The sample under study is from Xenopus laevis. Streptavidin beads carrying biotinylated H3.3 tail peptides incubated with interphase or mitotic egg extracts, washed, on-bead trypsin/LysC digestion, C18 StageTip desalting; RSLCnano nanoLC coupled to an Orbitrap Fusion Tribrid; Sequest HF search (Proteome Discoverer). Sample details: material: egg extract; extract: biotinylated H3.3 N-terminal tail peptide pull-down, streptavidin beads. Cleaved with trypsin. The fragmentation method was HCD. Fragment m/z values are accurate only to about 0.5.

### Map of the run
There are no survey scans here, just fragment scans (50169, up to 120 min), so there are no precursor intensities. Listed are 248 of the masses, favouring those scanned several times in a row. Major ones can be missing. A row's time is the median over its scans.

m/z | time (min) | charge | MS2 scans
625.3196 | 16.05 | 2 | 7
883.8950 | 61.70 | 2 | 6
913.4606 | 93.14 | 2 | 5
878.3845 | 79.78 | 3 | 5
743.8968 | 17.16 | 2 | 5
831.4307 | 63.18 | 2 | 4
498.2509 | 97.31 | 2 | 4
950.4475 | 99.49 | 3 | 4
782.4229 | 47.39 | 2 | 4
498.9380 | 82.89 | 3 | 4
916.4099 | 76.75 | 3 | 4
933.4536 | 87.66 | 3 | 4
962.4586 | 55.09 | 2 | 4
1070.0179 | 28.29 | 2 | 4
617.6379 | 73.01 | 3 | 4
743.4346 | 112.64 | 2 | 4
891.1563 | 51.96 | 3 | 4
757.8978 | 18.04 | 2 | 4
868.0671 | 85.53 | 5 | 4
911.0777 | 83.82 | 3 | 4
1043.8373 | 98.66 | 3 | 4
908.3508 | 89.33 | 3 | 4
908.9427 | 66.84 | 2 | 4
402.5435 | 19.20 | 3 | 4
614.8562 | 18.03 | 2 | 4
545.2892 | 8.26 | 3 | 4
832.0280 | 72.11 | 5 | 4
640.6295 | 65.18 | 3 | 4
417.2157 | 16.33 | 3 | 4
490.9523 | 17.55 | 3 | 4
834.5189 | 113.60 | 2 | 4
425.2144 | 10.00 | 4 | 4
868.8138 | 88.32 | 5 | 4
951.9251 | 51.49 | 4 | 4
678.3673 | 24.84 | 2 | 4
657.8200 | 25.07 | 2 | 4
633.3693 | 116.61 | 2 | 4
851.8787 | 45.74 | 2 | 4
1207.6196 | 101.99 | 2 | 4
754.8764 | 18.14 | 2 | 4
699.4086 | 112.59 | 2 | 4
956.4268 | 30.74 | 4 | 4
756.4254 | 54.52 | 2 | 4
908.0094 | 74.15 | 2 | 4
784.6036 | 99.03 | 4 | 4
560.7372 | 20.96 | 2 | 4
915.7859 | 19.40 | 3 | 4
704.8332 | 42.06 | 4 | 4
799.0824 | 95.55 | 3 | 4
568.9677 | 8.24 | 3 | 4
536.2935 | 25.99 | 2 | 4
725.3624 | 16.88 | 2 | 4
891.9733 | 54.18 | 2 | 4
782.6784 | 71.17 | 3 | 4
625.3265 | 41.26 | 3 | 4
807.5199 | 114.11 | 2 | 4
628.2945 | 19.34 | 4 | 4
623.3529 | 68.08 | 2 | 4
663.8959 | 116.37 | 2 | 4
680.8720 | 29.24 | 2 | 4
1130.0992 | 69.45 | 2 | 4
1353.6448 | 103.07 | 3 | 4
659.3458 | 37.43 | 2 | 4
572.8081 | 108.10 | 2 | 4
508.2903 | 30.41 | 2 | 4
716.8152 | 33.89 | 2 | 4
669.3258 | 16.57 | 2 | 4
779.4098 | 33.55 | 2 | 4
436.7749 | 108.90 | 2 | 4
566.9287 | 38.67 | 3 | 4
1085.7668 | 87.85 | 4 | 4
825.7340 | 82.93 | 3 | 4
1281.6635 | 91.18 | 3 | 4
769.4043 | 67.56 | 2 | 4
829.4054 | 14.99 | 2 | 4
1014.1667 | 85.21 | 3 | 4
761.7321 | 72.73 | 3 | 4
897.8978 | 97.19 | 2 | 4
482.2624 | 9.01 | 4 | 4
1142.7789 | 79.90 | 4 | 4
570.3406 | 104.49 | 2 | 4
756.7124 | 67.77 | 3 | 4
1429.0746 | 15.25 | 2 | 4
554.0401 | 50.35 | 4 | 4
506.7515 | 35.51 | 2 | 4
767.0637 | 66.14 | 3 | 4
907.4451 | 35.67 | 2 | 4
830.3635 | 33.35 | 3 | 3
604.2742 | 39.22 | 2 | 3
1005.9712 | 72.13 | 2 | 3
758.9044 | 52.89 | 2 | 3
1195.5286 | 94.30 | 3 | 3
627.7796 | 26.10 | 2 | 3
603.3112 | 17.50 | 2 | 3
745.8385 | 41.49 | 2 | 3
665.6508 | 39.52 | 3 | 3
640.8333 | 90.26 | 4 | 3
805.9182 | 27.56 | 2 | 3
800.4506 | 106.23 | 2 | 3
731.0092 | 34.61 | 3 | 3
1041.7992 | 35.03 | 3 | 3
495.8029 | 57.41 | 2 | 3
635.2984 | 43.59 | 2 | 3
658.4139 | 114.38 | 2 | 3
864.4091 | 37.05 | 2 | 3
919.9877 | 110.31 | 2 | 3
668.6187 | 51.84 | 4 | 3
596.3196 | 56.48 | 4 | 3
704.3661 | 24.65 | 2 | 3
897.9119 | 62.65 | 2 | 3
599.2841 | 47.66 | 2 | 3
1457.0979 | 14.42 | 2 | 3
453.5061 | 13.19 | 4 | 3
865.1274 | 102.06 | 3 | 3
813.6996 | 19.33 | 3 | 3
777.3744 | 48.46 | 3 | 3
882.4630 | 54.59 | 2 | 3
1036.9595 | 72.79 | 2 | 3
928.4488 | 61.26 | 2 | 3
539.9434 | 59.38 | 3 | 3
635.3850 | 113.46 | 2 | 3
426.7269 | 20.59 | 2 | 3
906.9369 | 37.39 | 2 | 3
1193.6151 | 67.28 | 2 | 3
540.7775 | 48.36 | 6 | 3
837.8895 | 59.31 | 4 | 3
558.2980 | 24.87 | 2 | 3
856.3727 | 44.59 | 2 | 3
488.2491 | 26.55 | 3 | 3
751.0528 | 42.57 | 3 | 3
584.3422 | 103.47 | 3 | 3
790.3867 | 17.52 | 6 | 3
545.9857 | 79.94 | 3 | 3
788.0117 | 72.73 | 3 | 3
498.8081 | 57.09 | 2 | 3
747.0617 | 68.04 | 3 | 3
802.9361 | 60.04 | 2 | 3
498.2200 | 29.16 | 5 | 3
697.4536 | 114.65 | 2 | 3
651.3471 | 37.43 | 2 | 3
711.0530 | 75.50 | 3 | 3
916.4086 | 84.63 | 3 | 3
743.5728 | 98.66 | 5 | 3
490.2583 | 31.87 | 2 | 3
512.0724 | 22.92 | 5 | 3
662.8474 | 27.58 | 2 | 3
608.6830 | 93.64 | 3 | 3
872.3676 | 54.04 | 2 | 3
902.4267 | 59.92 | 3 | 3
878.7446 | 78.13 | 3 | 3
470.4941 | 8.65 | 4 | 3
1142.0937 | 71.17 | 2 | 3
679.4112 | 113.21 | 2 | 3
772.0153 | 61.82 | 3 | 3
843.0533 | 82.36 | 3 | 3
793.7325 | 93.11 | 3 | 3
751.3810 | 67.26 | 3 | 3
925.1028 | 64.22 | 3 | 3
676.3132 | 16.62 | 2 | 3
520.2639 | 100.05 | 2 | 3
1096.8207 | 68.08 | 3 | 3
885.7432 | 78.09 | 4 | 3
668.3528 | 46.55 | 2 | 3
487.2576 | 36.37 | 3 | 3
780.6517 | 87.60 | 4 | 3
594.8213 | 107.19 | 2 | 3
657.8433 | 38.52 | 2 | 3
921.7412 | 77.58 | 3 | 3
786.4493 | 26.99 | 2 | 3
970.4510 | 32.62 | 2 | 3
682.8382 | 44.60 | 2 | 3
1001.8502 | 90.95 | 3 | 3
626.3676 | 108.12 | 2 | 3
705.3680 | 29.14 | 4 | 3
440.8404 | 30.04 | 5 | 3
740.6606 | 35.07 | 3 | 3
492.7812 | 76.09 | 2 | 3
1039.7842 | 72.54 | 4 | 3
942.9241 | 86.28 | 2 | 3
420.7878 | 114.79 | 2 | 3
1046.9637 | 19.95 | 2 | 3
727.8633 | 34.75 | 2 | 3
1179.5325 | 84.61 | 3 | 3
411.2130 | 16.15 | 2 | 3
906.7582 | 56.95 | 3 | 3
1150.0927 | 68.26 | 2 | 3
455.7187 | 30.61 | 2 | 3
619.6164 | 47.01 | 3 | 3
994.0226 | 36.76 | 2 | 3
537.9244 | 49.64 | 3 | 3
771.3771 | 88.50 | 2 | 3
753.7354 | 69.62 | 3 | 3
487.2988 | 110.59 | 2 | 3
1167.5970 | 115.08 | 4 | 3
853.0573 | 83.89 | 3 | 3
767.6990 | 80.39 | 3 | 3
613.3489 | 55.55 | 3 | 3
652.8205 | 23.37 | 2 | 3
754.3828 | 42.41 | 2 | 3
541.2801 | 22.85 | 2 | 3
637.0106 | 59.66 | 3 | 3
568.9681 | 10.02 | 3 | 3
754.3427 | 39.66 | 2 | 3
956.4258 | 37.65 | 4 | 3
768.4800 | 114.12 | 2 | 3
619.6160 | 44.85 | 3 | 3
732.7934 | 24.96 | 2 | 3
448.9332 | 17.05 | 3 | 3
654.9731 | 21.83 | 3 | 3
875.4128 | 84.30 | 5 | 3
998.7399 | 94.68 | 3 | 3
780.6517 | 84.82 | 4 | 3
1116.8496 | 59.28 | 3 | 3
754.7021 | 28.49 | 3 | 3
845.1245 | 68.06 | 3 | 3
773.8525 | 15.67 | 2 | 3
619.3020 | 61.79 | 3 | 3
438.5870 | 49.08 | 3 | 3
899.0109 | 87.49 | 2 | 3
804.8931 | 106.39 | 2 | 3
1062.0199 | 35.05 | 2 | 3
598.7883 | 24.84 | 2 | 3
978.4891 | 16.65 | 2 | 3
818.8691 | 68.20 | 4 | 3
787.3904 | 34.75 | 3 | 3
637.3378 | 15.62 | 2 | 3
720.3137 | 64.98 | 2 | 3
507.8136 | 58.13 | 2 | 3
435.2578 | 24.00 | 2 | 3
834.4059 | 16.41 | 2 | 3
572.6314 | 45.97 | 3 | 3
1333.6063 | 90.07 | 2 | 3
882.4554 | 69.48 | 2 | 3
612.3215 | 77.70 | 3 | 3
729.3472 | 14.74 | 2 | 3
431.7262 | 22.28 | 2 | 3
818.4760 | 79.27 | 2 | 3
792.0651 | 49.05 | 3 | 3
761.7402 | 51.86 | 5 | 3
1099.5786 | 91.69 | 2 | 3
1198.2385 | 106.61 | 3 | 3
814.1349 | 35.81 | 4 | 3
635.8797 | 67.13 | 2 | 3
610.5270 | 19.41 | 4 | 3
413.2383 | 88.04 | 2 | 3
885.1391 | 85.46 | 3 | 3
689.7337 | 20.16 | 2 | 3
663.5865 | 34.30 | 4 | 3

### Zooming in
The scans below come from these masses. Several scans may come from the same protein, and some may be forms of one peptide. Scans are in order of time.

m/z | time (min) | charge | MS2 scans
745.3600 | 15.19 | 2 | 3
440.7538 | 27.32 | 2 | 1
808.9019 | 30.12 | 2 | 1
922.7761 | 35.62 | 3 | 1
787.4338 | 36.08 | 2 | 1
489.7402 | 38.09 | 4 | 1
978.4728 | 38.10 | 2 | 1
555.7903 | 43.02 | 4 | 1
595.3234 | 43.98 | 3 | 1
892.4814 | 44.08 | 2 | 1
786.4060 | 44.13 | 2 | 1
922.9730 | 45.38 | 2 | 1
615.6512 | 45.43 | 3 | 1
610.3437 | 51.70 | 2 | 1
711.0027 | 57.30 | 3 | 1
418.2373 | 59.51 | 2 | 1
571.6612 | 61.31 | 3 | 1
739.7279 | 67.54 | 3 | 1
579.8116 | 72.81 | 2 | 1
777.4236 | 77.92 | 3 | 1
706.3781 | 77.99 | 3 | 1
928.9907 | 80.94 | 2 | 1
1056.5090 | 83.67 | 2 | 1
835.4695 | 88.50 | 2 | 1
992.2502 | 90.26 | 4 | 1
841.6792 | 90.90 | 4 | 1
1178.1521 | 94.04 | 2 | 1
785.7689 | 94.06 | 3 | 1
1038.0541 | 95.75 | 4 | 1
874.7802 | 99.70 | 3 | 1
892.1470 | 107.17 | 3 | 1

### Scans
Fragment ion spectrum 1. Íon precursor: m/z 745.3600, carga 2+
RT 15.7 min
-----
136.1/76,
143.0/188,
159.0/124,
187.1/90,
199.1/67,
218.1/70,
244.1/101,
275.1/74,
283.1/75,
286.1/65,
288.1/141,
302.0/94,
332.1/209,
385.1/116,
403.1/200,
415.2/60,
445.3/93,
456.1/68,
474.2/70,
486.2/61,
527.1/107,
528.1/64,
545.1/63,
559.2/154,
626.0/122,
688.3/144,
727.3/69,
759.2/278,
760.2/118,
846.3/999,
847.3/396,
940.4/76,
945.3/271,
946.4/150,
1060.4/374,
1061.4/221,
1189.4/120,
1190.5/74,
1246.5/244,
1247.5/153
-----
Assignments:
  218.1 y2 +AK
  275.1 y3 +G
  332.1 y4 +G
  445.3 y5 +L
  559.2 y6 +N
  688.3 y7 +E
  759.2 y8 +A
  846.3 y9 +S
  945.3 y10 +V
  1060.4 y11 +D
  1189.4 y12 +E
  1246.5 y13 +G
  143.0 b2 +AA
  244.1 b3 +T
  545.1 b6 +GED
  283.1 b4-H2O
  527.1 b6-H2O
  760.2 y8 M+1
  847.3 y9 M+1
  946.4 y10 M+1
  1061.4 y11 M+1
  1190.5 y12 M+1
  1247.5 y13 M+1
Putative IDs: {"AATGEDVSAENLGGAK": "99%"}
Source protein: methylcrotonoyl-CoA carboxylase (LOC108714206, A0A8J1MYD4)

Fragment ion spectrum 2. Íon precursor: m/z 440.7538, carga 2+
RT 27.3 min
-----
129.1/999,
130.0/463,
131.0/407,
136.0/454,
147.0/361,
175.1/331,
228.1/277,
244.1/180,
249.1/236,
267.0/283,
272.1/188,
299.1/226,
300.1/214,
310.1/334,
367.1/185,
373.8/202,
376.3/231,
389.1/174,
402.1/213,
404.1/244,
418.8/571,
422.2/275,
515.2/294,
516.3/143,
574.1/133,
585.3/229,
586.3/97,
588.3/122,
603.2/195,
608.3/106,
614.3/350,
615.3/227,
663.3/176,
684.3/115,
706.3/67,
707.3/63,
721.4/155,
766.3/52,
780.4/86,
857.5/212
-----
Assignments:
  175.1 y1 +R
  402.1 y3 +NI
  515.2 y4 +L
  614.3 y5 +V
  376.3 y6^2 +H
  267.0 b2 +[Acetyl]-SH
  706.3 b6
  249.1 b2-H2O
Putative IDs: {"[Acetyl]-SHVLNIR": "85%"}
Source protein: C3H1-type domain-containing protein (XELAEV_18045148mg, A0A974C054)

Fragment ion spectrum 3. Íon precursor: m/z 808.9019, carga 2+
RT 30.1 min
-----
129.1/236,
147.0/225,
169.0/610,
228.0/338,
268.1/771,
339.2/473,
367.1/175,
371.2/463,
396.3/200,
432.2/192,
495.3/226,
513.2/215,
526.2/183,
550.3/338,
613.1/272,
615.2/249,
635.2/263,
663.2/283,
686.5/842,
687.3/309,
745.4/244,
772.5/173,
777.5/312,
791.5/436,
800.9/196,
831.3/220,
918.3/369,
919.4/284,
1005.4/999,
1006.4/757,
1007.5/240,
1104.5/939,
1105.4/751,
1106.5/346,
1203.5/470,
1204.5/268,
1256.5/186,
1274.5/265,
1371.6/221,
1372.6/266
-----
Assignments:
  371.2 y3 +HSK
  615.2 y5 +ML
  831.3 y7 +TD
  918.3 y8 +S
  1005.4 y9 +S
  1104.5 y10 +V
  1203.5 y11 +V
  1274.5 y12 +A
  1371.6 y13 +P
  686.5 y13^2
  513.2 b6
  129.1 y1-H2O
  1256.5 y12-H2O
  228.0 b3-H2O
  495.3 b6-H2O
  147.0 y1 or a2
  1006.4 y9 M+1
  1105.4 y10 M+1
  1204.5 y11 M+1
Putative IDs: {"SSAPAVVSSTDMLHSK": "99%"}
Source protein: Cytoskeleton-associated protein 5-A (ckap5-a, Q9PT63)

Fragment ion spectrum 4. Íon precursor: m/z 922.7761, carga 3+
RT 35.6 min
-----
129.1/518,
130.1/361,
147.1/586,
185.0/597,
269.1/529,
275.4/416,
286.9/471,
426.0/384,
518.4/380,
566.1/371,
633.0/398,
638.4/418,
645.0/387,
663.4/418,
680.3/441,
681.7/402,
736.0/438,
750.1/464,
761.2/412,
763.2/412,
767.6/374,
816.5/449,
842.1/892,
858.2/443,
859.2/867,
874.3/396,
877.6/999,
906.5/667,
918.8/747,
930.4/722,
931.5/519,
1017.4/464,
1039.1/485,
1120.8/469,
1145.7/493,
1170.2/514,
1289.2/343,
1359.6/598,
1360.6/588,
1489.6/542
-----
Assignments:
  147.1 y1 +K
  633.0 y6
  930.4 y9 +PSL
  1017.4 y10 +S
  1359.6 y14
  680.3 y14^2
  286.9 b3 +NAT
  906.5 b10
  918.8 b20^2
  129.1 y1-H2O
  931.5 y9 M+1
  1360.6 y14 M+1
Putative IDs: {"NATVSGTTSSSDAVQPSASSPSLQSAAEK at M+1": "90%"}
Source protein: Stromal membrane-associated protein 1 isoform X1 (smap1.L, A0A1L8G9P3)

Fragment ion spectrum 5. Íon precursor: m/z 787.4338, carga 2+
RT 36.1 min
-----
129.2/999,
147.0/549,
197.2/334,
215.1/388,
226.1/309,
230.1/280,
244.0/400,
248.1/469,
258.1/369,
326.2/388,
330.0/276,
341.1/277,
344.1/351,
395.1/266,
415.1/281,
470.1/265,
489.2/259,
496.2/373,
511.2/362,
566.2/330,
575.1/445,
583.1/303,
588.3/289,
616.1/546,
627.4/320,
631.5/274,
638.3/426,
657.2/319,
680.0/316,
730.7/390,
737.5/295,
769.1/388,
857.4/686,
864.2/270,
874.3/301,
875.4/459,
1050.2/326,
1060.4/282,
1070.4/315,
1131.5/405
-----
Assignments:
  147.0 y1 +K
  638.3 y5
  737.5 y6 +V
  874.3 y7 +H
  1060.4 y9 +SV
  1131.5 y10 +A
  566.2 y10^2
  616.1 y11^2 +V
  215.1 b2 +LT
  344.1 b3 +E
  496.2 b5-H2O
  583.1 b6-H2O
  415.1 a4
Putative IDs: {"LTEVASVHVYSIQK": "99%"}
Source protein: DNA polymerase delta subunit 3 (XELAEV_18014108mg, A0A974DRV8)

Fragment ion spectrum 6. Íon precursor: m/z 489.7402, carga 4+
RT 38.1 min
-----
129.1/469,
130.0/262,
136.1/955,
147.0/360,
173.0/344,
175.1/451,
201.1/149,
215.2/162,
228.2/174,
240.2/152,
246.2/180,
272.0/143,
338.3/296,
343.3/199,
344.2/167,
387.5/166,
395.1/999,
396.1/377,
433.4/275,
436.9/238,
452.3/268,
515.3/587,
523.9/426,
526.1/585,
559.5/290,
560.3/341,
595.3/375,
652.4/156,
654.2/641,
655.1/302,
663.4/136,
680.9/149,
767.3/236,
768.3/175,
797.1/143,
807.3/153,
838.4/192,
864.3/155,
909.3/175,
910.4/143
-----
Assignments:
  175.1 y1 +R
  338.3 y2 +Y
  395.1 y3 +G
  526.1 y4 +M
  654.2 y6 +GA
  767.3 y7 +L
  838.4 y8 +A
  909.3 y9 +A
  523.9 y10^2 +H
  387.5 y11^3 +L
  246.2 b3 +SGT
  797.1 b8
  595.3 b12^2
  228.2 b3-H2O
  136.1 immonium Y
  396.1 y3 M+1
  655.1 y6 M+1
Putative IDs: {"SGTVEGHELHAALGAMGYR": "99%"}
Source protein: LOC100037199 protein (sri.L, A2VDA2)

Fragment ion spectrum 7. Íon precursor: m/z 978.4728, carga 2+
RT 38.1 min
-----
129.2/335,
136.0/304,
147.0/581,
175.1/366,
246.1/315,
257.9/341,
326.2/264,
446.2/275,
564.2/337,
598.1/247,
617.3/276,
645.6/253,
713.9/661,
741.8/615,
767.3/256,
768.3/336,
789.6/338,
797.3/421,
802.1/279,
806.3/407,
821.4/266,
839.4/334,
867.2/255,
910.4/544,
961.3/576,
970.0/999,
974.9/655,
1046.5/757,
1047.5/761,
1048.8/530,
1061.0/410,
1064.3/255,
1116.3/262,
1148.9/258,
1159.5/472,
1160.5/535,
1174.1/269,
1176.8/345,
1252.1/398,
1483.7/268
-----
The same neutral mass as scan 6, in a different charge state and at about the same time. Shared peaks include that scan's b3, b8, y1 and y7.
Assignments:
  175.1 y1 +R
  767.3 y7
  1046.5 y10 +HAA
  1159.5 y11 +L
  741.8 y14^2 +GHE
  806.3 y15^2 +E
  246.1 b3 +SGT
  797.3 b8
  910.4 b9 +L
  1047.5 b10 +H
  821.4 y8-NH3
  446.2 a5
  136.0 immonium Y
Putative IDs: {"SGTVEGHELHAALGAMGYR": "90%"}
Source protein: LOC100037199 protein (sri.L, A2VDA2)

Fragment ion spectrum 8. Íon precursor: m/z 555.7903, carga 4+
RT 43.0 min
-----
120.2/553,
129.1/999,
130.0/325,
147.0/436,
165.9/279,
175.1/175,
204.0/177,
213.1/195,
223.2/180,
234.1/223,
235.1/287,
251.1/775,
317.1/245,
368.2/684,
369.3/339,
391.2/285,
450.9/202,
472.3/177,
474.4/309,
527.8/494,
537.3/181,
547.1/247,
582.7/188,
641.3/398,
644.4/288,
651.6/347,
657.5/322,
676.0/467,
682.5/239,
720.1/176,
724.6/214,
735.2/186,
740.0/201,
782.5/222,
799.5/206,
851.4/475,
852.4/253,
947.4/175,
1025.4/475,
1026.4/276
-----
Assignments:
  147.0 y1 +K
  204.0 y2 +G
  317.1 y3 +L
  735.2 y6 +FRD
  368.2 y6^2
  947.4 y8 +PD
  474.4 y8^2
  582.7 y10^2 +SE
  682.5 y12^2 +SL
  799.5 y14^2 +PH
  657.5 y18^3
  251.1 b2 +LH
  720.1 b7
  129.1 y1-H2O
  223.2 a2
  120.2 immonium F
Putative IDs: {"LHLGTTPHSLSEPDFRDLGK": "99%"}
Source protein: vesicle-fusing ATPase (vps4b.L, Q6DJK7)

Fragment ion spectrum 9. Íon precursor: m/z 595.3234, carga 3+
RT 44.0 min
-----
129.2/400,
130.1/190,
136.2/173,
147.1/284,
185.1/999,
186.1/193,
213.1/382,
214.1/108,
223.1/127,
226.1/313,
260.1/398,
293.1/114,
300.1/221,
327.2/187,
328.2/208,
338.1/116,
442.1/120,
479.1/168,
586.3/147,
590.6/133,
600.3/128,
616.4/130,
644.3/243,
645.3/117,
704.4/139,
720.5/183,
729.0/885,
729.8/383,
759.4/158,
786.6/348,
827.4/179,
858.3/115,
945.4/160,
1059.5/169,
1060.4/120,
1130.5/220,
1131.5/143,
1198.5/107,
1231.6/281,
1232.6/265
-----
Assignments:
  147.1 y1 +K
  260.1 y2 +I
  644.3 y5 +LRD
  759.4 y6 +D
  858.3 y7 +V
  945.4 y8 +S
  1059.5 y9 +N
  1130.5 y10 +A
  1231.6 y11 +T
  616.4 y11^2
  729.0 y13^2 +PQ
  786.6 y14^2 +D
  213.1 b2 +VI
  328.2 b3 +D
  129.2 y1-H2O
  185.1 a2
  300.1 a3
  645.3 y5 M+1
  1060.4 y9 M+1
  1131.5 y10 M+1
  1232.6 y11 M+1
Putative IDs: {"VIDPQTANSVDLRDIK": "99%"}
Source protein: T-complex protein 1 subunit delta (cct4.L, Q6GN66)

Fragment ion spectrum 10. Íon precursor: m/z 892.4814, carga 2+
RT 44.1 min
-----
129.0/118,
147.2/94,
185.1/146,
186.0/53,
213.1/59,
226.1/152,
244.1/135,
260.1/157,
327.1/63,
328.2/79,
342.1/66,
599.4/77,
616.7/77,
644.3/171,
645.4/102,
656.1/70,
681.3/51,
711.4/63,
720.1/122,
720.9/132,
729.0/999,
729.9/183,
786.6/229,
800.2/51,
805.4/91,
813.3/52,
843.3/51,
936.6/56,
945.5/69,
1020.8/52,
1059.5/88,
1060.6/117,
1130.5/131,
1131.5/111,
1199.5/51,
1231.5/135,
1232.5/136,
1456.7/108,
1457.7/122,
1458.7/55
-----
The same neutral mass as scan 9, at another charge and at about the same time. Shared peaks include that scan's y2, y5, y8, y9, y10, y11, y13^2 and y14^2.
Assignments:
  147.2 y1 +K
  260.1 y2 +I
  644.3 y5 +LRD
  945.5 y8 +SVD
  1059.5 y9 +N
  1130.5 y10 +A
  1231.5 y11 +T
  1456.7 y13 +PQ
  729.0 y13^2
  786.6 y14^2 +D
  843.3 y15^2 +I
  213.1 b2 +VI
  328.2 b3 +D
  129.0 y1-H2O
  720.1 y13-H2O^2
  185.1 a2
  1131.5 y10 M+1
  1457.7 y13 M+1
Putative IDs: {"VIDPQTANSVDLRDIK": "99%"}
Source protein: T-complex protein 1 subunit delta (cct4.L, Q6GN66)

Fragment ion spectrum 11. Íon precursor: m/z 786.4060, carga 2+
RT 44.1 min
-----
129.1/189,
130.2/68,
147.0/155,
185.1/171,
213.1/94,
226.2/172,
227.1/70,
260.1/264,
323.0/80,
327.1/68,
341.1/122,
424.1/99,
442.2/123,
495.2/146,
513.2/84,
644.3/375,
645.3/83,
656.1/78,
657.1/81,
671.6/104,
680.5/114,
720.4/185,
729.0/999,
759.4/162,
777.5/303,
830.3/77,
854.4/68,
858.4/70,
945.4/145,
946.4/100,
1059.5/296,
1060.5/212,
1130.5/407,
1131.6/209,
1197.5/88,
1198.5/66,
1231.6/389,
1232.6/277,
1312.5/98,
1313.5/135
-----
Against scan 10, this peptide measures about 212.15 Da lighter. The peaks in common include that scan's y1, y2, y5, y8, y9, y10, y11 and y13^2. Moved by the same mass, divided by the ion's charge: that scan's y14^2 to 680.5 (y12^2 here).
Assignments:
  147.0 y1 +K
  260.1 y2 +I
  644.3 y5 +LRD
  759.4 y6 +D
  858.4 y7 +V
  945.4 y8 +S
  1059.5 y9 +N
  1130.5 y10 +A
  1231.6 y11 +T
  680.5 y12^2 +Q
  729.0 y13^2 +P
  213.1 b2 +DP
  341.1 b3 +Q
  442.2 b4 +T
  1197.5 b11
  1312.5 b12 +D
  129.1 y1-H2O
  323.0 b3-H2O
  424.1 b4-H2O
  495.2 b5-H2O
  185.1 a2
  513.2 b5 or y4-H2O
  777.5 p-H2O^2
  645.3 y5 M+1
  946.4 y8 M+1
  1060.5 y9 M+1
  1131.6 y10 M+1
  1198.5 b11 M+1
  1232.6 y11 M+1
Putative IDs: {"DPQTANSVDLRDIK": "99%"}
Source protein: T-complex protein 1 subunit delta (cct4.L, Q6GN66)

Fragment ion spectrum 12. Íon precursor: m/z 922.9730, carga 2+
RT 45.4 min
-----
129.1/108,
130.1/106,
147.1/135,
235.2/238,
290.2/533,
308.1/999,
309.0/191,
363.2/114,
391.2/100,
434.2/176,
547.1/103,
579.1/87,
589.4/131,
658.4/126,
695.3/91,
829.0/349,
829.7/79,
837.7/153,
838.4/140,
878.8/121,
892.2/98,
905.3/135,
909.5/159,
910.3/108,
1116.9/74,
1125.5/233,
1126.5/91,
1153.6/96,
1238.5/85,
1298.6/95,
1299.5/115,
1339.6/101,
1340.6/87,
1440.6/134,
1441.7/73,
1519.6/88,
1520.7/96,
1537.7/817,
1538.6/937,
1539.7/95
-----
Assignments:
  147.1 y1 +K
  363.2 y3 +SE
  434.2 y4 +A
  547.1 y5 +L
  909.5 y8 +SFQ
  1125.5 y10 +SE
  1238.5 y11 +I
  1339.6 y12 +T
  1440.6 y13 +T
  1537.7 y14 +P
  838.4 y15^2 +H
  308.1 b3 +GIH
  1298.6 b12
  129.1 y1-H2O
  658.4 y6-NH3
  1520.7 y14-NH3
  829.0 y15-H2O^2
  290.2 b3-H2O
  589.4 b6-H2O
  910.3 y8 M+1
  1126.5 y10 M+1
  1340.6 y12 M+1
  1441.7 y13 M+1
  1538.6 y14 M+1
Putative IDs: {"GIHPTTISESFQLASEK": "99%"}
Source protein: T-complex protein 1 subunit delta (cct4.L, Q6GN66)

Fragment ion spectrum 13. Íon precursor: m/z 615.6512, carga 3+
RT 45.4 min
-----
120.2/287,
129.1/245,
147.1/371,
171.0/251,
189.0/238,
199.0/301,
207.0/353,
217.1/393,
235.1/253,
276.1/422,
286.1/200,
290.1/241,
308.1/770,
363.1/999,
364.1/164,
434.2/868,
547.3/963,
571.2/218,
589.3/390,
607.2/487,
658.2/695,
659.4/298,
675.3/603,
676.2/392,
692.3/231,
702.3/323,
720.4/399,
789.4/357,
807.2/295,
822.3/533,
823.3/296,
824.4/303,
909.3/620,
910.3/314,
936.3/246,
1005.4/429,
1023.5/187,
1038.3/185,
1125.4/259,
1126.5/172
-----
Same neutral mass as scan 12, at another charge and at about the same time. Recurring here: scan 12's b3, y1, y3, y4, y5, y8 and y10.
Assignments:
  147.1 y1 +K
  276.1 y2 +E
  363.1 y3 +S
  434.2 y4 +A
  547.3 y5 +L
  675.3 y6 +Q
  822.3 y7 +F
  909.3 y8 +S
  1038.3 y9 +E
  1125.4 y10 +S
  171.0 b2 +GI
  308.1 b3 +H
  607.2 b6 +PTT
  720.4 b7 +I
  807.2 b8 +S
  1023.5 b10 +ES
  129.1 y1-H2O
  658.2 y6-NH3
  290.1 b3-H2O
  702.3 b7-H2O
  692.3 a7
  120.2 immonium F
  364.1 y3 M+1
  659.4 y6-NH3 M+1
  823.3 y7 M+1
  910.3 y8 M+1
  1126.5 y10 M+1
Putative IDs: {"GIHPTTISESFQLASEK": "99%"}
Source protein: T-complex protein 1 subunit delta (cct4.L, Q6GN66)

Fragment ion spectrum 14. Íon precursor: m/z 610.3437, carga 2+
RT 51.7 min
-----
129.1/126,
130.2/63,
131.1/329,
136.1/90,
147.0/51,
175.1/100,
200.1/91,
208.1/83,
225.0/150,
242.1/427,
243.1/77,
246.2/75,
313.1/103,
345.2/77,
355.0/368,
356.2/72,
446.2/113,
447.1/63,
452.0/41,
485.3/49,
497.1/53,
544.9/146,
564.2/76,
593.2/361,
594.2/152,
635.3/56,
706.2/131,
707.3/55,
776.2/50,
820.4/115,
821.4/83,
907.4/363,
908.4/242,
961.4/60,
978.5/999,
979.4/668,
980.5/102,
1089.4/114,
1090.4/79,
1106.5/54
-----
Assignments:
  175.1 y1 +R
  246.2 y2 +A
  345.2 y3 +V
  446.2 y4 +T
  593.2 y5 +F
  706.2 y6 +I
  820.4 y7 +N
  907.4 y8 +S
  978.5 y9 +A
  1106.5 y10 +Q
  242.1 b2 +LQ
  313.1 b3 +A
  961.4 y9-NH3
  1089.4 y10-NH3
  544.9 y10-H2O^2
  225.0 b2-NH3
  497.1 b5-NH3
  594.2 y5 M+1
  707.3 y6 M+1
  908.4 y8 M+1
  979.4 y9 M+1
  1090.4 y10-NH3 M+1
Putative IDs: {"LQASNIFTVAR": "99%"}
Source protein: AP complex subunit beta (ap1b1.L, A0A1L8I0E8)

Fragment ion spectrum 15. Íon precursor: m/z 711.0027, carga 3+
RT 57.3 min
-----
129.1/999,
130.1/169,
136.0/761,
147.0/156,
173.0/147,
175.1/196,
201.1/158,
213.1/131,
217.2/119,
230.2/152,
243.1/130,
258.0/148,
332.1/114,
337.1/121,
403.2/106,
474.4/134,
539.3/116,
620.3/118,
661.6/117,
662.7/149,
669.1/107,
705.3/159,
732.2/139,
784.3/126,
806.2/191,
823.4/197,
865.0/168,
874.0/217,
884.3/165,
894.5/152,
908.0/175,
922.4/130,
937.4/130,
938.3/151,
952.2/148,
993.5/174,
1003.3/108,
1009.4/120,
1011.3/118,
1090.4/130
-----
Assignments: none made
Putative IDs: no reliable match

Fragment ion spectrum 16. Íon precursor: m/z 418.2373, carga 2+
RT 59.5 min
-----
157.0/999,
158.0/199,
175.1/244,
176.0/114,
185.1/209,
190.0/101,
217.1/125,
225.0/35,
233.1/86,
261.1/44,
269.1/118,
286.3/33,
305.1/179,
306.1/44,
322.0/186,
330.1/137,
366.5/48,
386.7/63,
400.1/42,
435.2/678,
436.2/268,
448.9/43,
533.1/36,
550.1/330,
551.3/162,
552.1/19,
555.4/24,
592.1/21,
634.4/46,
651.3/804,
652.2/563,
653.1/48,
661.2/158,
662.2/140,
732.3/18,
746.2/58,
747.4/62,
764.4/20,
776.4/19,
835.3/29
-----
Assignments:
  175.1 y1 +R
  322.0 y2 +F
  435.2 y3 +L
  550.1 y4 +D
  651.3 y5 +T
  764.4 y6 +L
  185.1 b2 +AL
  286.3 b3 +T
  661.2 b6 +DLF
  305.1 y2-NH3
  533.1 y4-NH3
  746.2 y6-H2O
  747.4 y6-NH3
  157.0 a2 or y1-H2O
  436.2 y3 M+1
  551.3 y4 M+1
Putative IDs: {"ALTDLFR": "99%"}
Source protein: LOC100037199 protein (sri.L, A2VDA2)

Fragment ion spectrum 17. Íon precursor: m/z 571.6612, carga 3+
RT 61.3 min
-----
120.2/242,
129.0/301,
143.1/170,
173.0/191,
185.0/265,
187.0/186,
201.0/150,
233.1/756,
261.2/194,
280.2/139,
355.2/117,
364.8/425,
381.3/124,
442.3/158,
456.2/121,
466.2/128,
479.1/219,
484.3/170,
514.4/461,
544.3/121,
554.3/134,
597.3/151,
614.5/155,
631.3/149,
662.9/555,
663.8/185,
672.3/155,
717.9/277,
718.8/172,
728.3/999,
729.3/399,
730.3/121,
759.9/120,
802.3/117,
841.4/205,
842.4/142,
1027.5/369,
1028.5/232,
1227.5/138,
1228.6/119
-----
Assignments:
  544.3 y5
  631.3 y6 +S
  728.3 y7 +P
  364.8 y7^2
  841.4 y8 +L
  1027.5 y10 +GE
  514.4 y10^2
  1227.5 y12 +SI
  614.5 y12^2
  662.9 y13^2 +P
  442.3 y13^3
  261.2 b2 +FI
  456.2 y4-NH3
  717.9 y14-H2O^2
  484.3 b9-H2O^2
  233.1 a2
  729.3 y7 M+1
  842.4 y8 M+1
  1028.5 y10 M+1
  1228.6 y12 M+1
Putative IDs: {"FIQPSIGELPSALKGR": "99%"}
Source protein: Cytoskeleton-associated protein 5-A (ckap5-a, Q9PT63)

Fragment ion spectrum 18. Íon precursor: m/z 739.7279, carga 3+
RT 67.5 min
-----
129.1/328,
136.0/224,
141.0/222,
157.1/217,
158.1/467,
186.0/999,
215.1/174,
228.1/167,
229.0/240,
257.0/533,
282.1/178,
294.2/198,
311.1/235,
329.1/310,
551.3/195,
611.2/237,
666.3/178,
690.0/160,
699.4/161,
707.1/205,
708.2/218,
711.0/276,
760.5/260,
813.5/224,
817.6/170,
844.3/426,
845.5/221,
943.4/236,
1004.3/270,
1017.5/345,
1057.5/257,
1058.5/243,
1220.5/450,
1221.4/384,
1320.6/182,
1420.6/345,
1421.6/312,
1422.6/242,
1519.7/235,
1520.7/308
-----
Assignments:
  294.2 y2 +FK
  844.3 y7
  943.4 y8 +V
  1057.5 y9 +N
  1220.5 y10 +Y
  611.2 y10^2
  1420.6 y12 +TV
  711.0 y12^2
  1519.7 y13 +V
  760.5 y13^2
  186.0 b2 +NA
  257.0 b3 +A
  158.1 a2
  229.0 a3
  129.1 y1-H2O or b3^2
  136.0 immonium Y
  845.5 y7 M+1
  1221.4 y10 M+1
  1421.6 y12 M+1
Putative IDs: {"NAALNTIVTVYNVHGEQVFK": "99%"}
Source protein: Cytoskeleton-associated protein 5-A (ckap5-a, Q9PT63)

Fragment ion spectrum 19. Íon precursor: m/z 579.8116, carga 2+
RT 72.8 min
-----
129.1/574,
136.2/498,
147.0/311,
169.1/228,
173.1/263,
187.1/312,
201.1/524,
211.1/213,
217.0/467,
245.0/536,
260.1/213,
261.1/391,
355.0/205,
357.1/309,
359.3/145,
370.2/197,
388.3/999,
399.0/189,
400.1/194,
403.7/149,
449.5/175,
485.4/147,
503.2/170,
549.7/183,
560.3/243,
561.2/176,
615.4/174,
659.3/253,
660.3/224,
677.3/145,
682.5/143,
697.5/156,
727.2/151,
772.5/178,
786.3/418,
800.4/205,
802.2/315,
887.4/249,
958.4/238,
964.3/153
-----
Assignments:
  147.0 y1 +K
  260.1 y2 +L
  560.3 y4 +NW
  659.3 y5 +V
  772.5 y6 +I
  887.4 y7 +D
  958.4 y8 +A
  201.1 b2 +EA
  129.1 y1-H2O
  173.1 a2
Putative IDs: {"EAADIVNWLK": "99%"}
Source protein: Protein disulfide-isomerase (p4hb.S, Q7SY98)

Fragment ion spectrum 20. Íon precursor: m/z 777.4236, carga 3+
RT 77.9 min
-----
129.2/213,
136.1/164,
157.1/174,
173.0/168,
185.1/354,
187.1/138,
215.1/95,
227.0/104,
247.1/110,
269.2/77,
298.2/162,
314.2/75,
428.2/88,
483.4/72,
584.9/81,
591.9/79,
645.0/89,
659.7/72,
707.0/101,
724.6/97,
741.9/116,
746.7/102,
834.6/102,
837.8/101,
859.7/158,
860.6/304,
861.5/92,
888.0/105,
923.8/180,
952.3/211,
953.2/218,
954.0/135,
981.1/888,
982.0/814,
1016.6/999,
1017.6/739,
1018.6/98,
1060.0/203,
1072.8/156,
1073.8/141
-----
Assignments:
  923.8 y16^2
  981.1 y18^2 +GG
  1016.6 y19^2 +A
  185.1 b2 +AL
  298.2 b3 +I
  483.4 b6 +AGG
  953.2 b19^2
  157.1 a2 or y1-H2O
  136.1 immonium Y
Putative IDs: {"ALIAGGGAPEIELSLRLNEYSR at M+1": "90%"}
Source protein: T-complex protein 1 subunit delta (cct4.L, Q6GN66)

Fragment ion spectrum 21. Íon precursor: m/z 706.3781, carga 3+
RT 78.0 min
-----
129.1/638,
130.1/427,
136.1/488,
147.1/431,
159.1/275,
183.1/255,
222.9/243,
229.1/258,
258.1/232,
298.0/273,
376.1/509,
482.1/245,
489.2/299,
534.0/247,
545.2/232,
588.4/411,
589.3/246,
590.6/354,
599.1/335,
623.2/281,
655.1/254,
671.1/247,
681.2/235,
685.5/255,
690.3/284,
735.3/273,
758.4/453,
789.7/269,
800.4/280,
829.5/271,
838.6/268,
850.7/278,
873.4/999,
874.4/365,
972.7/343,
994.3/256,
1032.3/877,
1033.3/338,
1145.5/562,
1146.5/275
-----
Assignments:
  147.1 y1 +K
  376.1 y3 +TQ
  489.2 y4 +L
  588.4 y5 +V
  758.4 y7 +GL
  873.4 y8 +D
  229.1 b5^2
  685.5 b7 +ID
  800.4 b8 +D
  1032.3 b10 +CE
  1145.5 b11 +L
  623.2 b12^2 +V
  129.1 y1-H2O
  258.1 y2-NH3
  874.4 y8 M+1
  1033.3 b10 M+1
  1146.5 b11 M+1
Putative IDs: {"KLGGTIDDCELVDGLVLTQK": "99%"}
Source protein: a variant or close relative of T-complex protein 1 subunit delta (cct4.L, Q6GN66)

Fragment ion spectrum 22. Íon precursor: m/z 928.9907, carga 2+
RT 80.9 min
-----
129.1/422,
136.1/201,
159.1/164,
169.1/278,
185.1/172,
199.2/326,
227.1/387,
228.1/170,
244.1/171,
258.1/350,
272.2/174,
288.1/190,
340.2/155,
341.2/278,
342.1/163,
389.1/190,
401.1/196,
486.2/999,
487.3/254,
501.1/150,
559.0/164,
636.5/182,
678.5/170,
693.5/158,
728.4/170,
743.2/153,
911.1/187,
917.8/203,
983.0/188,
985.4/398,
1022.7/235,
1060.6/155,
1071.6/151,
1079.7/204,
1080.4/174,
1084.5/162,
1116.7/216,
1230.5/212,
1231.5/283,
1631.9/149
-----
Assignments:
  389.1 y3 +LEK
  486.2 y4 +P
  728.4 y6 +LE
  985.4 y8 +EQ
  1116.7 y9 +M
  559.0 y9^2
  1230.5 y10 +N
  227.1 b2 +LL
  129.1 y1-H2O
  258.1 y2-H2O
  199.2 a2
  487.3 y4 M+1
Putative IDs: {"LLSAELNMEQLEPLEK": "90%"}
Source protein: Protein FAM98B (XELAEV_18039986mg, A0A974C8U3)

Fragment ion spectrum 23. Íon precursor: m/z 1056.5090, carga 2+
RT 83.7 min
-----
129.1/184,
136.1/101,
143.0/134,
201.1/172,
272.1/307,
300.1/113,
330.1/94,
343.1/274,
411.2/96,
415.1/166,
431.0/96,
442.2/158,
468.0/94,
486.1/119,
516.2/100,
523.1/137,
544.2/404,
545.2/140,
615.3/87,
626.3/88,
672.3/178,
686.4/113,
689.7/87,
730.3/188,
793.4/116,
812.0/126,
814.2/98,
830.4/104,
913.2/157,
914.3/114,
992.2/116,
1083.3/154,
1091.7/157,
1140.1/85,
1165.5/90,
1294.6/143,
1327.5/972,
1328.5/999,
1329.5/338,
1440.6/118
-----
Assignments:
  523.1 y5
  913.2 y9
  1083.3 y11 +GI
  1327.5 y13 +PF
  1440.6 y14 +I
  143.0 b2 +AA
  272.1 b3 +E
  343.1 b4 +A
  442.2 b5 +V
  672.3 b7 +DD
  129.1 y1-H2O
  914.3 y9 M+1
  1328.5 y13 M+1
Putative IDs: {"AAEAVDDIPFGITSSDAAFSK": "99%"}
Source protein: Protein disulfide-isomerase (p4hb.S, Q7SY98)

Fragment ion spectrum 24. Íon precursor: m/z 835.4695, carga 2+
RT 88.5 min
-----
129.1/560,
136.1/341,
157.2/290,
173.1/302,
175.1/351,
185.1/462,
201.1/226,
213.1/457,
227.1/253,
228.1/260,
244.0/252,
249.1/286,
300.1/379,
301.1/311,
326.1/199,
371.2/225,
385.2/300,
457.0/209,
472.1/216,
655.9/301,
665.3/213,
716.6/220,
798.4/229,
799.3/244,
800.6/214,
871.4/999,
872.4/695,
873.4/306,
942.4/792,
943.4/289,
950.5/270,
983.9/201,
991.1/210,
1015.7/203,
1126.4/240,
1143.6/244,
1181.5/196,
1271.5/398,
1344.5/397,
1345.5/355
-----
Assignments:
  175.1 y1 +R
  871.4 y8
  942.4 y9 +A
  472.1 y9^2
  1344.5 y13
  213.1 b2 +VL
  326.1 b3 +I
  799.3 b8
  950.5 b10-NH3
  185.1 a2
  385.2 a4
  872.4 y8 M+1
  943.4 y9 M+1
  1345.5 y13 M+1
Putative IDs: {"VLISDSLAPACAQILR": "90%"}
Source protein: D-3-phosphoglycerate dehydrogenase (phgdh.S, A1L3N1)

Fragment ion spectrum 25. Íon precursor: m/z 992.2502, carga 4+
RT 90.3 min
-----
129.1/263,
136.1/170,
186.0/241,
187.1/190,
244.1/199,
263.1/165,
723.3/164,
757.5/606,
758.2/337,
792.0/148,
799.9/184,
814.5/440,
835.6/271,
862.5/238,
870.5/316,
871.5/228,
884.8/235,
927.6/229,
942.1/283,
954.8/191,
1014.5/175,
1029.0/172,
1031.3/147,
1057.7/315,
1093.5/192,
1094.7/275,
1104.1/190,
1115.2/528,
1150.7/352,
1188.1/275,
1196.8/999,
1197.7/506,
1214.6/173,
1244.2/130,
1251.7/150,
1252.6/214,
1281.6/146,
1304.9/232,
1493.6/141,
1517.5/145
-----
Assignments:
  799.9 y13^2
  835.6 y14^2 +A
  1057.7 y18^2
  1115.2 y19^2 +D
  1196.8 y20^2 +Y
  1251.7 y33^3
  129.1 y1-H2O
  1094.7 y9-H2O
  1244.2 y21-H2O^2
  723.3 b8-NH3
  186.0 a2
  1188.1 y20-NH3^2 or y20-H2O^2
  136.1 immonium Y
Putative IDs: {"NVSIGIVGKDTEFTIYDDDDVAPFLEGLEERPQRK": "60%"}
Source protein: a variant or close relative of Proteasome subunit alpha type (psma1.L, Q58E21), if the peptide is right

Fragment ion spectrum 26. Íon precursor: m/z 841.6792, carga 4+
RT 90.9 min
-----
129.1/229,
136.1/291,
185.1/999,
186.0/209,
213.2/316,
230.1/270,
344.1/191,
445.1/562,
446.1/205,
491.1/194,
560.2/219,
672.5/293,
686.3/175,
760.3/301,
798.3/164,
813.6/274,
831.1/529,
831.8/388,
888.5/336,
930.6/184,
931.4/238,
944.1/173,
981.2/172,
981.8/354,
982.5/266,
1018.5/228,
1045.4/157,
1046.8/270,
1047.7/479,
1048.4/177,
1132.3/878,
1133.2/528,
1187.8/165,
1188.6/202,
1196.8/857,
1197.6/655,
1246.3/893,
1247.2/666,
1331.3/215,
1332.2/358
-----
Assignments:
  445.1 y5
  560.2 y6 +D
  888.5 y9 +KTV
  1188.6 y12 +ATQ
  931.4 y18^2
  981.8 y19^2 +T
  1046.8 y20^2 +M
  1132.3 y22^2 +GL
  1196.8 y23^2 +E
  798.3 y23^3
  1246.3 y24^2 +V
  1331.3 y26^2 +GI
  213.2 b2 +VI
  129.1 y1-H2O
  686.3 b6-NH3
  185.1 a2
  760.3 y8 or b7
  831.1 y16^2 or y24^3
  1045.4 y30-H2O^3 or y30-NH3^3
  136.1 immonium Y
  446.1 y5 M+1
Putative IDs: {"VINDNFGIVEGLMTTVHAYTATQKTVDGPSGK": "90%"}
Source protein: Glyceraldehyde-3-phosphate dehydrogenase (gapdh.L, Q8AY70)

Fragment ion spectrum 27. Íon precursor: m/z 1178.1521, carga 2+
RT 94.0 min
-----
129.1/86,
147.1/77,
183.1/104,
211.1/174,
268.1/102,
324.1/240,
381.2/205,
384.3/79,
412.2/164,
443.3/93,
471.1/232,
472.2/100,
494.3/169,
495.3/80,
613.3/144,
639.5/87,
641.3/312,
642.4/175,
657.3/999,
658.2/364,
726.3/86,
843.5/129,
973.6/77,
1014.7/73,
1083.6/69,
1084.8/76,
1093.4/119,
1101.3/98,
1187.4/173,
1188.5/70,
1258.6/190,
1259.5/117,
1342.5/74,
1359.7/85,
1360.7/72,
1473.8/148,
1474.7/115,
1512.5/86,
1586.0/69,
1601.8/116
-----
Assignments:
  147.1 y1 +K
  657.3 y6
  843.5 y8 +SV
  1187.4 y11 +SQE
  1258.6 y12 +A
  1359.7 y13 +T
  1473.8 y14 +N
  1601.8 y15 +Q
  1093.4 y20^2
  268.1 b3 +GIP
  381.2 b4 +L
  494.3 b5 +L
  641.3 b6 +F
  129.1 y1-H2O
  1083.6 y10-NH3
  1342.5 y13-NH3
  613.3 a6
  658.2 y6 M+1
  1188.5 y11 M+1
  1259.5 y12 M+1
  1360.7 y13 M+1
  1474.7 y14 M+1
Putative IDs: {"GIPLLFLQNTASQESVPTNVVK": "99%"}
Source protein: methylcrotonoyl-CoA carboxylase (LOC108714206, A0A8J1MYD4)

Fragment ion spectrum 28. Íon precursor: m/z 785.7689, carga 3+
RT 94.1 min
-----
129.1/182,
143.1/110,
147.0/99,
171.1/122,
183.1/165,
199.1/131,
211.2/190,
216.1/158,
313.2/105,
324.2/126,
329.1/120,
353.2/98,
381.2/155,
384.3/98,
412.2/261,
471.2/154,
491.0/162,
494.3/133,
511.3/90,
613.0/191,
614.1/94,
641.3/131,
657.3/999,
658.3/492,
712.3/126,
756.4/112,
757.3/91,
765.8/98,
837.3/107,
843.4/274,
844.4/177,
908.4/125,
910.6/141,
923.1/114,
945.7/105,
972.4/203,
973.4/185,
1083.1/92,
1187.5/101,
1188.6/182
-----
The same neutral mass as scan 27, in a different charge state and at about the same time. Shared peaks include that scan's b4, b5, b6, y1, y6, y8 and y11.
Assignments:
  147.0 y1 +K
  657.3 y6
  329.1 y6^2
  756.4 y7 +V
  843.4 y8 +S
  972.4 y9 +E
  1187.5 y11 +SQ
  171.1 b2 +GI
  381.2 b4 +PL
  494.3 b5 +L
  641.3 b6 +F
  129.1 y1-H2O
  143.1 a2
  353.2 a4
  658.3 y6 M+1
  844.4 y8 M+1
Putative IDs: {"GIPLLFLQNTASQESVPTNVVK": "90%"}
Source protein: methylcrotonoyl-CoA carboxylase (LOC108714206, A0A8J1MYD4)

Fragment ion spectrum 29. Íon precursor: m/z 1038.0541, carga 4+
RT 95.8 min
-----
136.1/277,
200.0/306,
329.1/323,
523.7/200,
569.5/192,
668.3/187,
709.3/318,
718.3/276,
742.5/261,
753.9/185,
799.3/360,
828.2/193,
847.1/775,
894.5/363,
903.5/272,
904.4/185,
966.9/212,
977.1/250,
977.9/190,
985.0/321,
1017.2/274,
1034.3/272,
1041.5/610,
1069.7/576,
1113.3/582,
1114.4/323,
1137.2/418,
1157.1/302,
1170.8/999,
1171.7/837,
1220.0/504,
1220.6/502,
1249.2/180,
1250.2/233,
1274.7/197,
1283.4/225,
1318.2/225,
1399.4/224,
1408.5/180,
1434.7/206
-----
Assignments:
  894.5 y8
  1041.5 y9 +F
  1283.4 y11 +EL
  847.1 y15^2
  903.5 y16^2 +L
  977.1 y17^2 +F
  1069.7 y20^2 +GGA
  1113.3 y21^2 +S
  1170.8 y22^2 +D
  1220.0 y23^2 +V
  1274.7 y35^3
  200.0 b2 +AQ
  329.1 b3 +E
  569.5 b10^2
  668.3 b12^2 +PT
  1434.7 b13 +V
  718.3 b13^2
  799.3 b14^2 +Y
  136.1 immonium Y
Putative IDs: {"AQEIAIQNRLPTVYLVDSGGAFLPLQAELFPDKQHGGR": "90%"}
Source protein: methylcrotonoyl-CoA carboxylase (LOC108714206, A0A8J1MYD4)

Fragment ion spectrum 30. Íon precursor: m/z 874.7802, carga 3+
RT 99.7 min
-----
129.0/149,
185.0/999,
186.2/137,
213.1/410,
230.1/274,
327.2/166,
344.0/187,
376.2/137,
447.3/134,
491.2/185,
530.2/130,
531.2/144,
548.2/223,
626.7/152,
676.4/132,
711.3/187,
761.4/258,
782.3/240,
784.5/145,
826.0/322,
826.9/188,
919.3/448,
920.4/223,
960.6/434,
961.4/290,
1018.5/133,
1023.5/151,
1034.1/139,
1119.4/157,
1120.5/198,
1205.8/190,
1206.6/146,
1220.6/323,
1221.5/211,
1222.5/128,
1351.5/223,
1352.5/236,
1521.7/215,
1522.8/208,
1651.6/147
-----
Compared with scan 26, the neutral mass is about 741.37 Da lighter. The peaks in common include that scan's b2. Shifted by that mass, divided by the ion's charge: that scan's y12 to 447.3 (y4 here), y20^2 to 676.4 (y12^2 here), y22^2 to 761.4 (y14^2 here), y23^2 to 826.0 (y15^2 here), y26^2 to 960.6 (y18^2 here).
Assignments:
  376.2 y3 +TQK
  447.3 y4 +A
  548.2 y5 +T
  711.3 y6 +Y
  782.3 y7 +A
  919.3 y8 +H
  1018.5 y9 +V
  1119.4 y10 +T
  1220.6 y11 +T
  1351.5 y12 +M
  676.4 y12^2
  1521.7 y14 +GL
  761.4 y14^2
  826.0 y15^2 +E
  960.6 y18^2 +GIV
  1034.1 y19^2 +F
  1205.8 y22^2 +NDN
  213.1 b2 +VI
  327.2 b3 +N
  129.0 y1-H2O
  530.2 y5-H2O
  531.2 y5-NH3
  185.0 a2
  920.4 y8 M+1
  1221.5 y11 M+1
  1352.5 y12 M+1
  1522.8 y14 M+1
Putative IDs: {"VINDNFGIVEGLMTTVHAYTATQK": "99%"}
Source protein: Glyceraldehyde-3-phosphate dehydrogenase (gapdh.L, Q8AY70)

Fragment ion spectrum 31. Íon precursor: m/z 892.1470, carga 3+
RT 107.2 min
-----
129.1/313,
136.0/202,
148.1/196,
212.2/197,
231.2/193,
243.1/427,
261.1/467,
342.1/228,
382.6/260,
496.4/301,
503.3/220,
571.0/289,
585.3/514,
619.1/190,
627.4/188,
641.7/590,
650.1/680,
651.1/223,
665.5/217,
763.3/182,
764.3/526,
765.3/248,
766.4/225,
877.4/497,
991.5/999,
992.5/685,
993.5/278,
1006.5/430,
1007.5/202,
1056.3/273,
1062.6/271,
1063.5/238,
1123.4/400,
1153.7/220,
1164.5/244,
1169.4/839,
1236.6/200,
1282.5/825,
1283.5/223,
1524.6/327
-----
Assignments:
  503.3 y5
  650.1 y6 +F
  763.3 y7 +I
  991.5 y9 +PM
  496.4 y9^2
  1062.6 y10 +A
  342.1 b3 +ANR
  665.5 b6 +LPL
  764.3 b7 +V
  877.4 b8 +I
  1006.5 b9 +E
  1153.7 b10 +F
  129.1 y1-H2O
  243.1 y2-NH3
  382.6 b7^2 or y7^2
  651.1 y6 M+1
  765.3 b7 M+1
  992.5 y9 M+1
  1007.5 b9 M+1
Putative IDs: {"ANRLPLVIEFTEQTAPMIFGGEIK": "99%"}
Source protein: Protein disulfide-isomerase (p4hb.S, Q7SY98)

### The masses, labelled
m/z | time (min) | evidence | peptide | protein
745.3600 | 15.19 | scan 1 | AATGEDVSAENLGGAK | methylcrotonoyl-CoA carboxylase (A0A8J1MYD4)
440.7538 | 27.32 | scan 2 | [Acetyl]-SHVLNIR | C3H1-type domain-containing protein (A0A974C054)
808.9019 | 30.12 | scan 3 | SSAPAVVSSTDMLHSK | ckap5-a
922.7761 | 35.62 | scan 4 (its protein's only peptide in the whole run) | NATVSGTTSSSDAVQPSASSPSLQSAAEK at M+1 | smap1.L (rests on one peptide)
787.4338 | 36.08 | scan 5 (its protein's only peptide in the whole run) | LTEVASVHVYSIQK | DNA polymerase delta subunit 3 (A0A974DRV8) (rests on one peptide)
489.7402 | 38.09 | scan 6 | SGTVEGHELHAALGAMGYR | sri.L
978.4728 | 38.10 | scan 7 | SGTVEGHELHAALGAMGYR | sri.L
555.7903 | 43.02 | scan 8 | LHLGTTPHSLSEPDFRDLGK | vps4b.L
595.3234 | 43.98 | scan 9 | VIDPQTANSVDLRDIK | cct4.L
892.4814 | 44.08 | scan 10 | VIDPQTANSVDLRDIK | cct4.L
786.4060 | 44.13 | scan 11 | DPQTANSVDLRDIK | cct4.L
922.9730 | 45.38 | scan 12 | GIHPTTISESFQLASEK | cct4.L
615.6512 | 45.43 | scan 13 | GIHPTTISESFQLASEK | cct4.L
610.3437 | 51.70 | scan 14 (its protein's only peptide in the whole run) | LQASNIFTVAR | ap1b1.L (rests on one peptide)
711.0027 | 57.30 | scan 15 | no label | -
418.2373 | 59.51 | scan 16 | ALTDLFR | sri.L
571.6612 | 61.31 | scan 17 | FIQPSIGELPSALKGR | ckap5-a
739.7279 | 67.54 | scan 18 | NAALNTIVTVYNVHGEQVFK | ckap5-a
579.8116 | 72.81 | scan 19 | EAADIVNWLK | p4hb.S
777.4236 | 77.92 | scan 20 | ALIAGGGAPEIELSLRLNEYSR at M+1 | cct4.L
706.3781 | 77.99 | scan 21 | KLGGTIDDCELVDGLVLTQK | a variant or close relative of cct4.L
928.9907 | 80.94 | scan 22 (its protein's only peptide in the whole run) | LLSAELNMEQLEPLEK | Protein FAM98B (A0A974C8U3) (rests on one peptide)
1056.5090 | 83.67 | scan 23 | AAEAVDDIPFGITSSDAAFSK | p4hb.S
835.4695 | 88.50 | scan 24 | VLISDSLAPACAQILR | phgdh.S
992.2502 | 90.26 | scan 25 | NVSIGIVGKDTEFTIYDDDDVAPFLEGLEERPQRK (uncertain) | a variant or close relative of psma1.L, if the peptide is right
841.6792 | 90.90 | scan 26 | VINDNFGIVEGLMTTVHAYTATQKTVDGPSGK | gapdh.L
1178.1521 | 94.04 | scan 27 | GIPLLFLQNTASQESVPTNVVK | methylcrotonoyl-CoA carboxylase (A0A8J1MYD4)
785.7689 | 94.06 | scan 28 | GIPLLFLQNTASQESVPTNVVK | methylcrotonoyl-CoA carboxylase (A0A8J1MYD4)
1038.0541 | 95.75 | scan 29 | AQEIAIQNRLPTVYLVDSGGAFLPLQAELFPDKQHGGR | methylcrotonoyl-CoA carboxylase (A0A8J1MYD4)
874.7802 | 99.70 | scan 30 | VINDNFGIVEGLMTTVHAYTATQK | gapdh.L
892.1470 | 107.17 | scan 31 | ANRLPLVIEFTEQTAPMIFGGEIK | p4hb.S

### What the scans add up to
- Scans 1, 27, 28 and 29: 3 peptides of methylcrotonoyl-CoA carboxylase (LOC108714206, A0A8J1MYD4). These scans cover residues 161-198, 254-269 and 399-420 of its 572 residues.
- Scans 3, 17 and 18: 3 peptides of Cytoskeleton-associated protein 5-A (ckap5-a, Q9PT63). These scans cover residues 889-904, 1417-1436 and 1999-2014 of its 2065 residues.
- Scans 6, 7 and 16: 2 peptides of LOC100037199 protein (sri.L, A2VDA2). These scans cover residues 115-133 and 166-172 of its 196 residues.
- Scans 9, 10, 11, 12, 13, 20 and 21: 5 peptides of T-complex protein 1 subunit delta (cct4.L, Q6GN66) or of its close relatives.
- Scans 19, 23 and 31: 3 peptides of Protein disulfide-isomerase (p4hb.S, Q7SY98). These scans cover residues 121-130, 175-195 and 231-254 of its 505 residues.
- Scans 26 and 30: 2 peptides of Glyceraldehyde-3-phosphate dehydrogenase (gapdh.L, Q8AY70). These scans cover residues 161-192 of its 333 residues.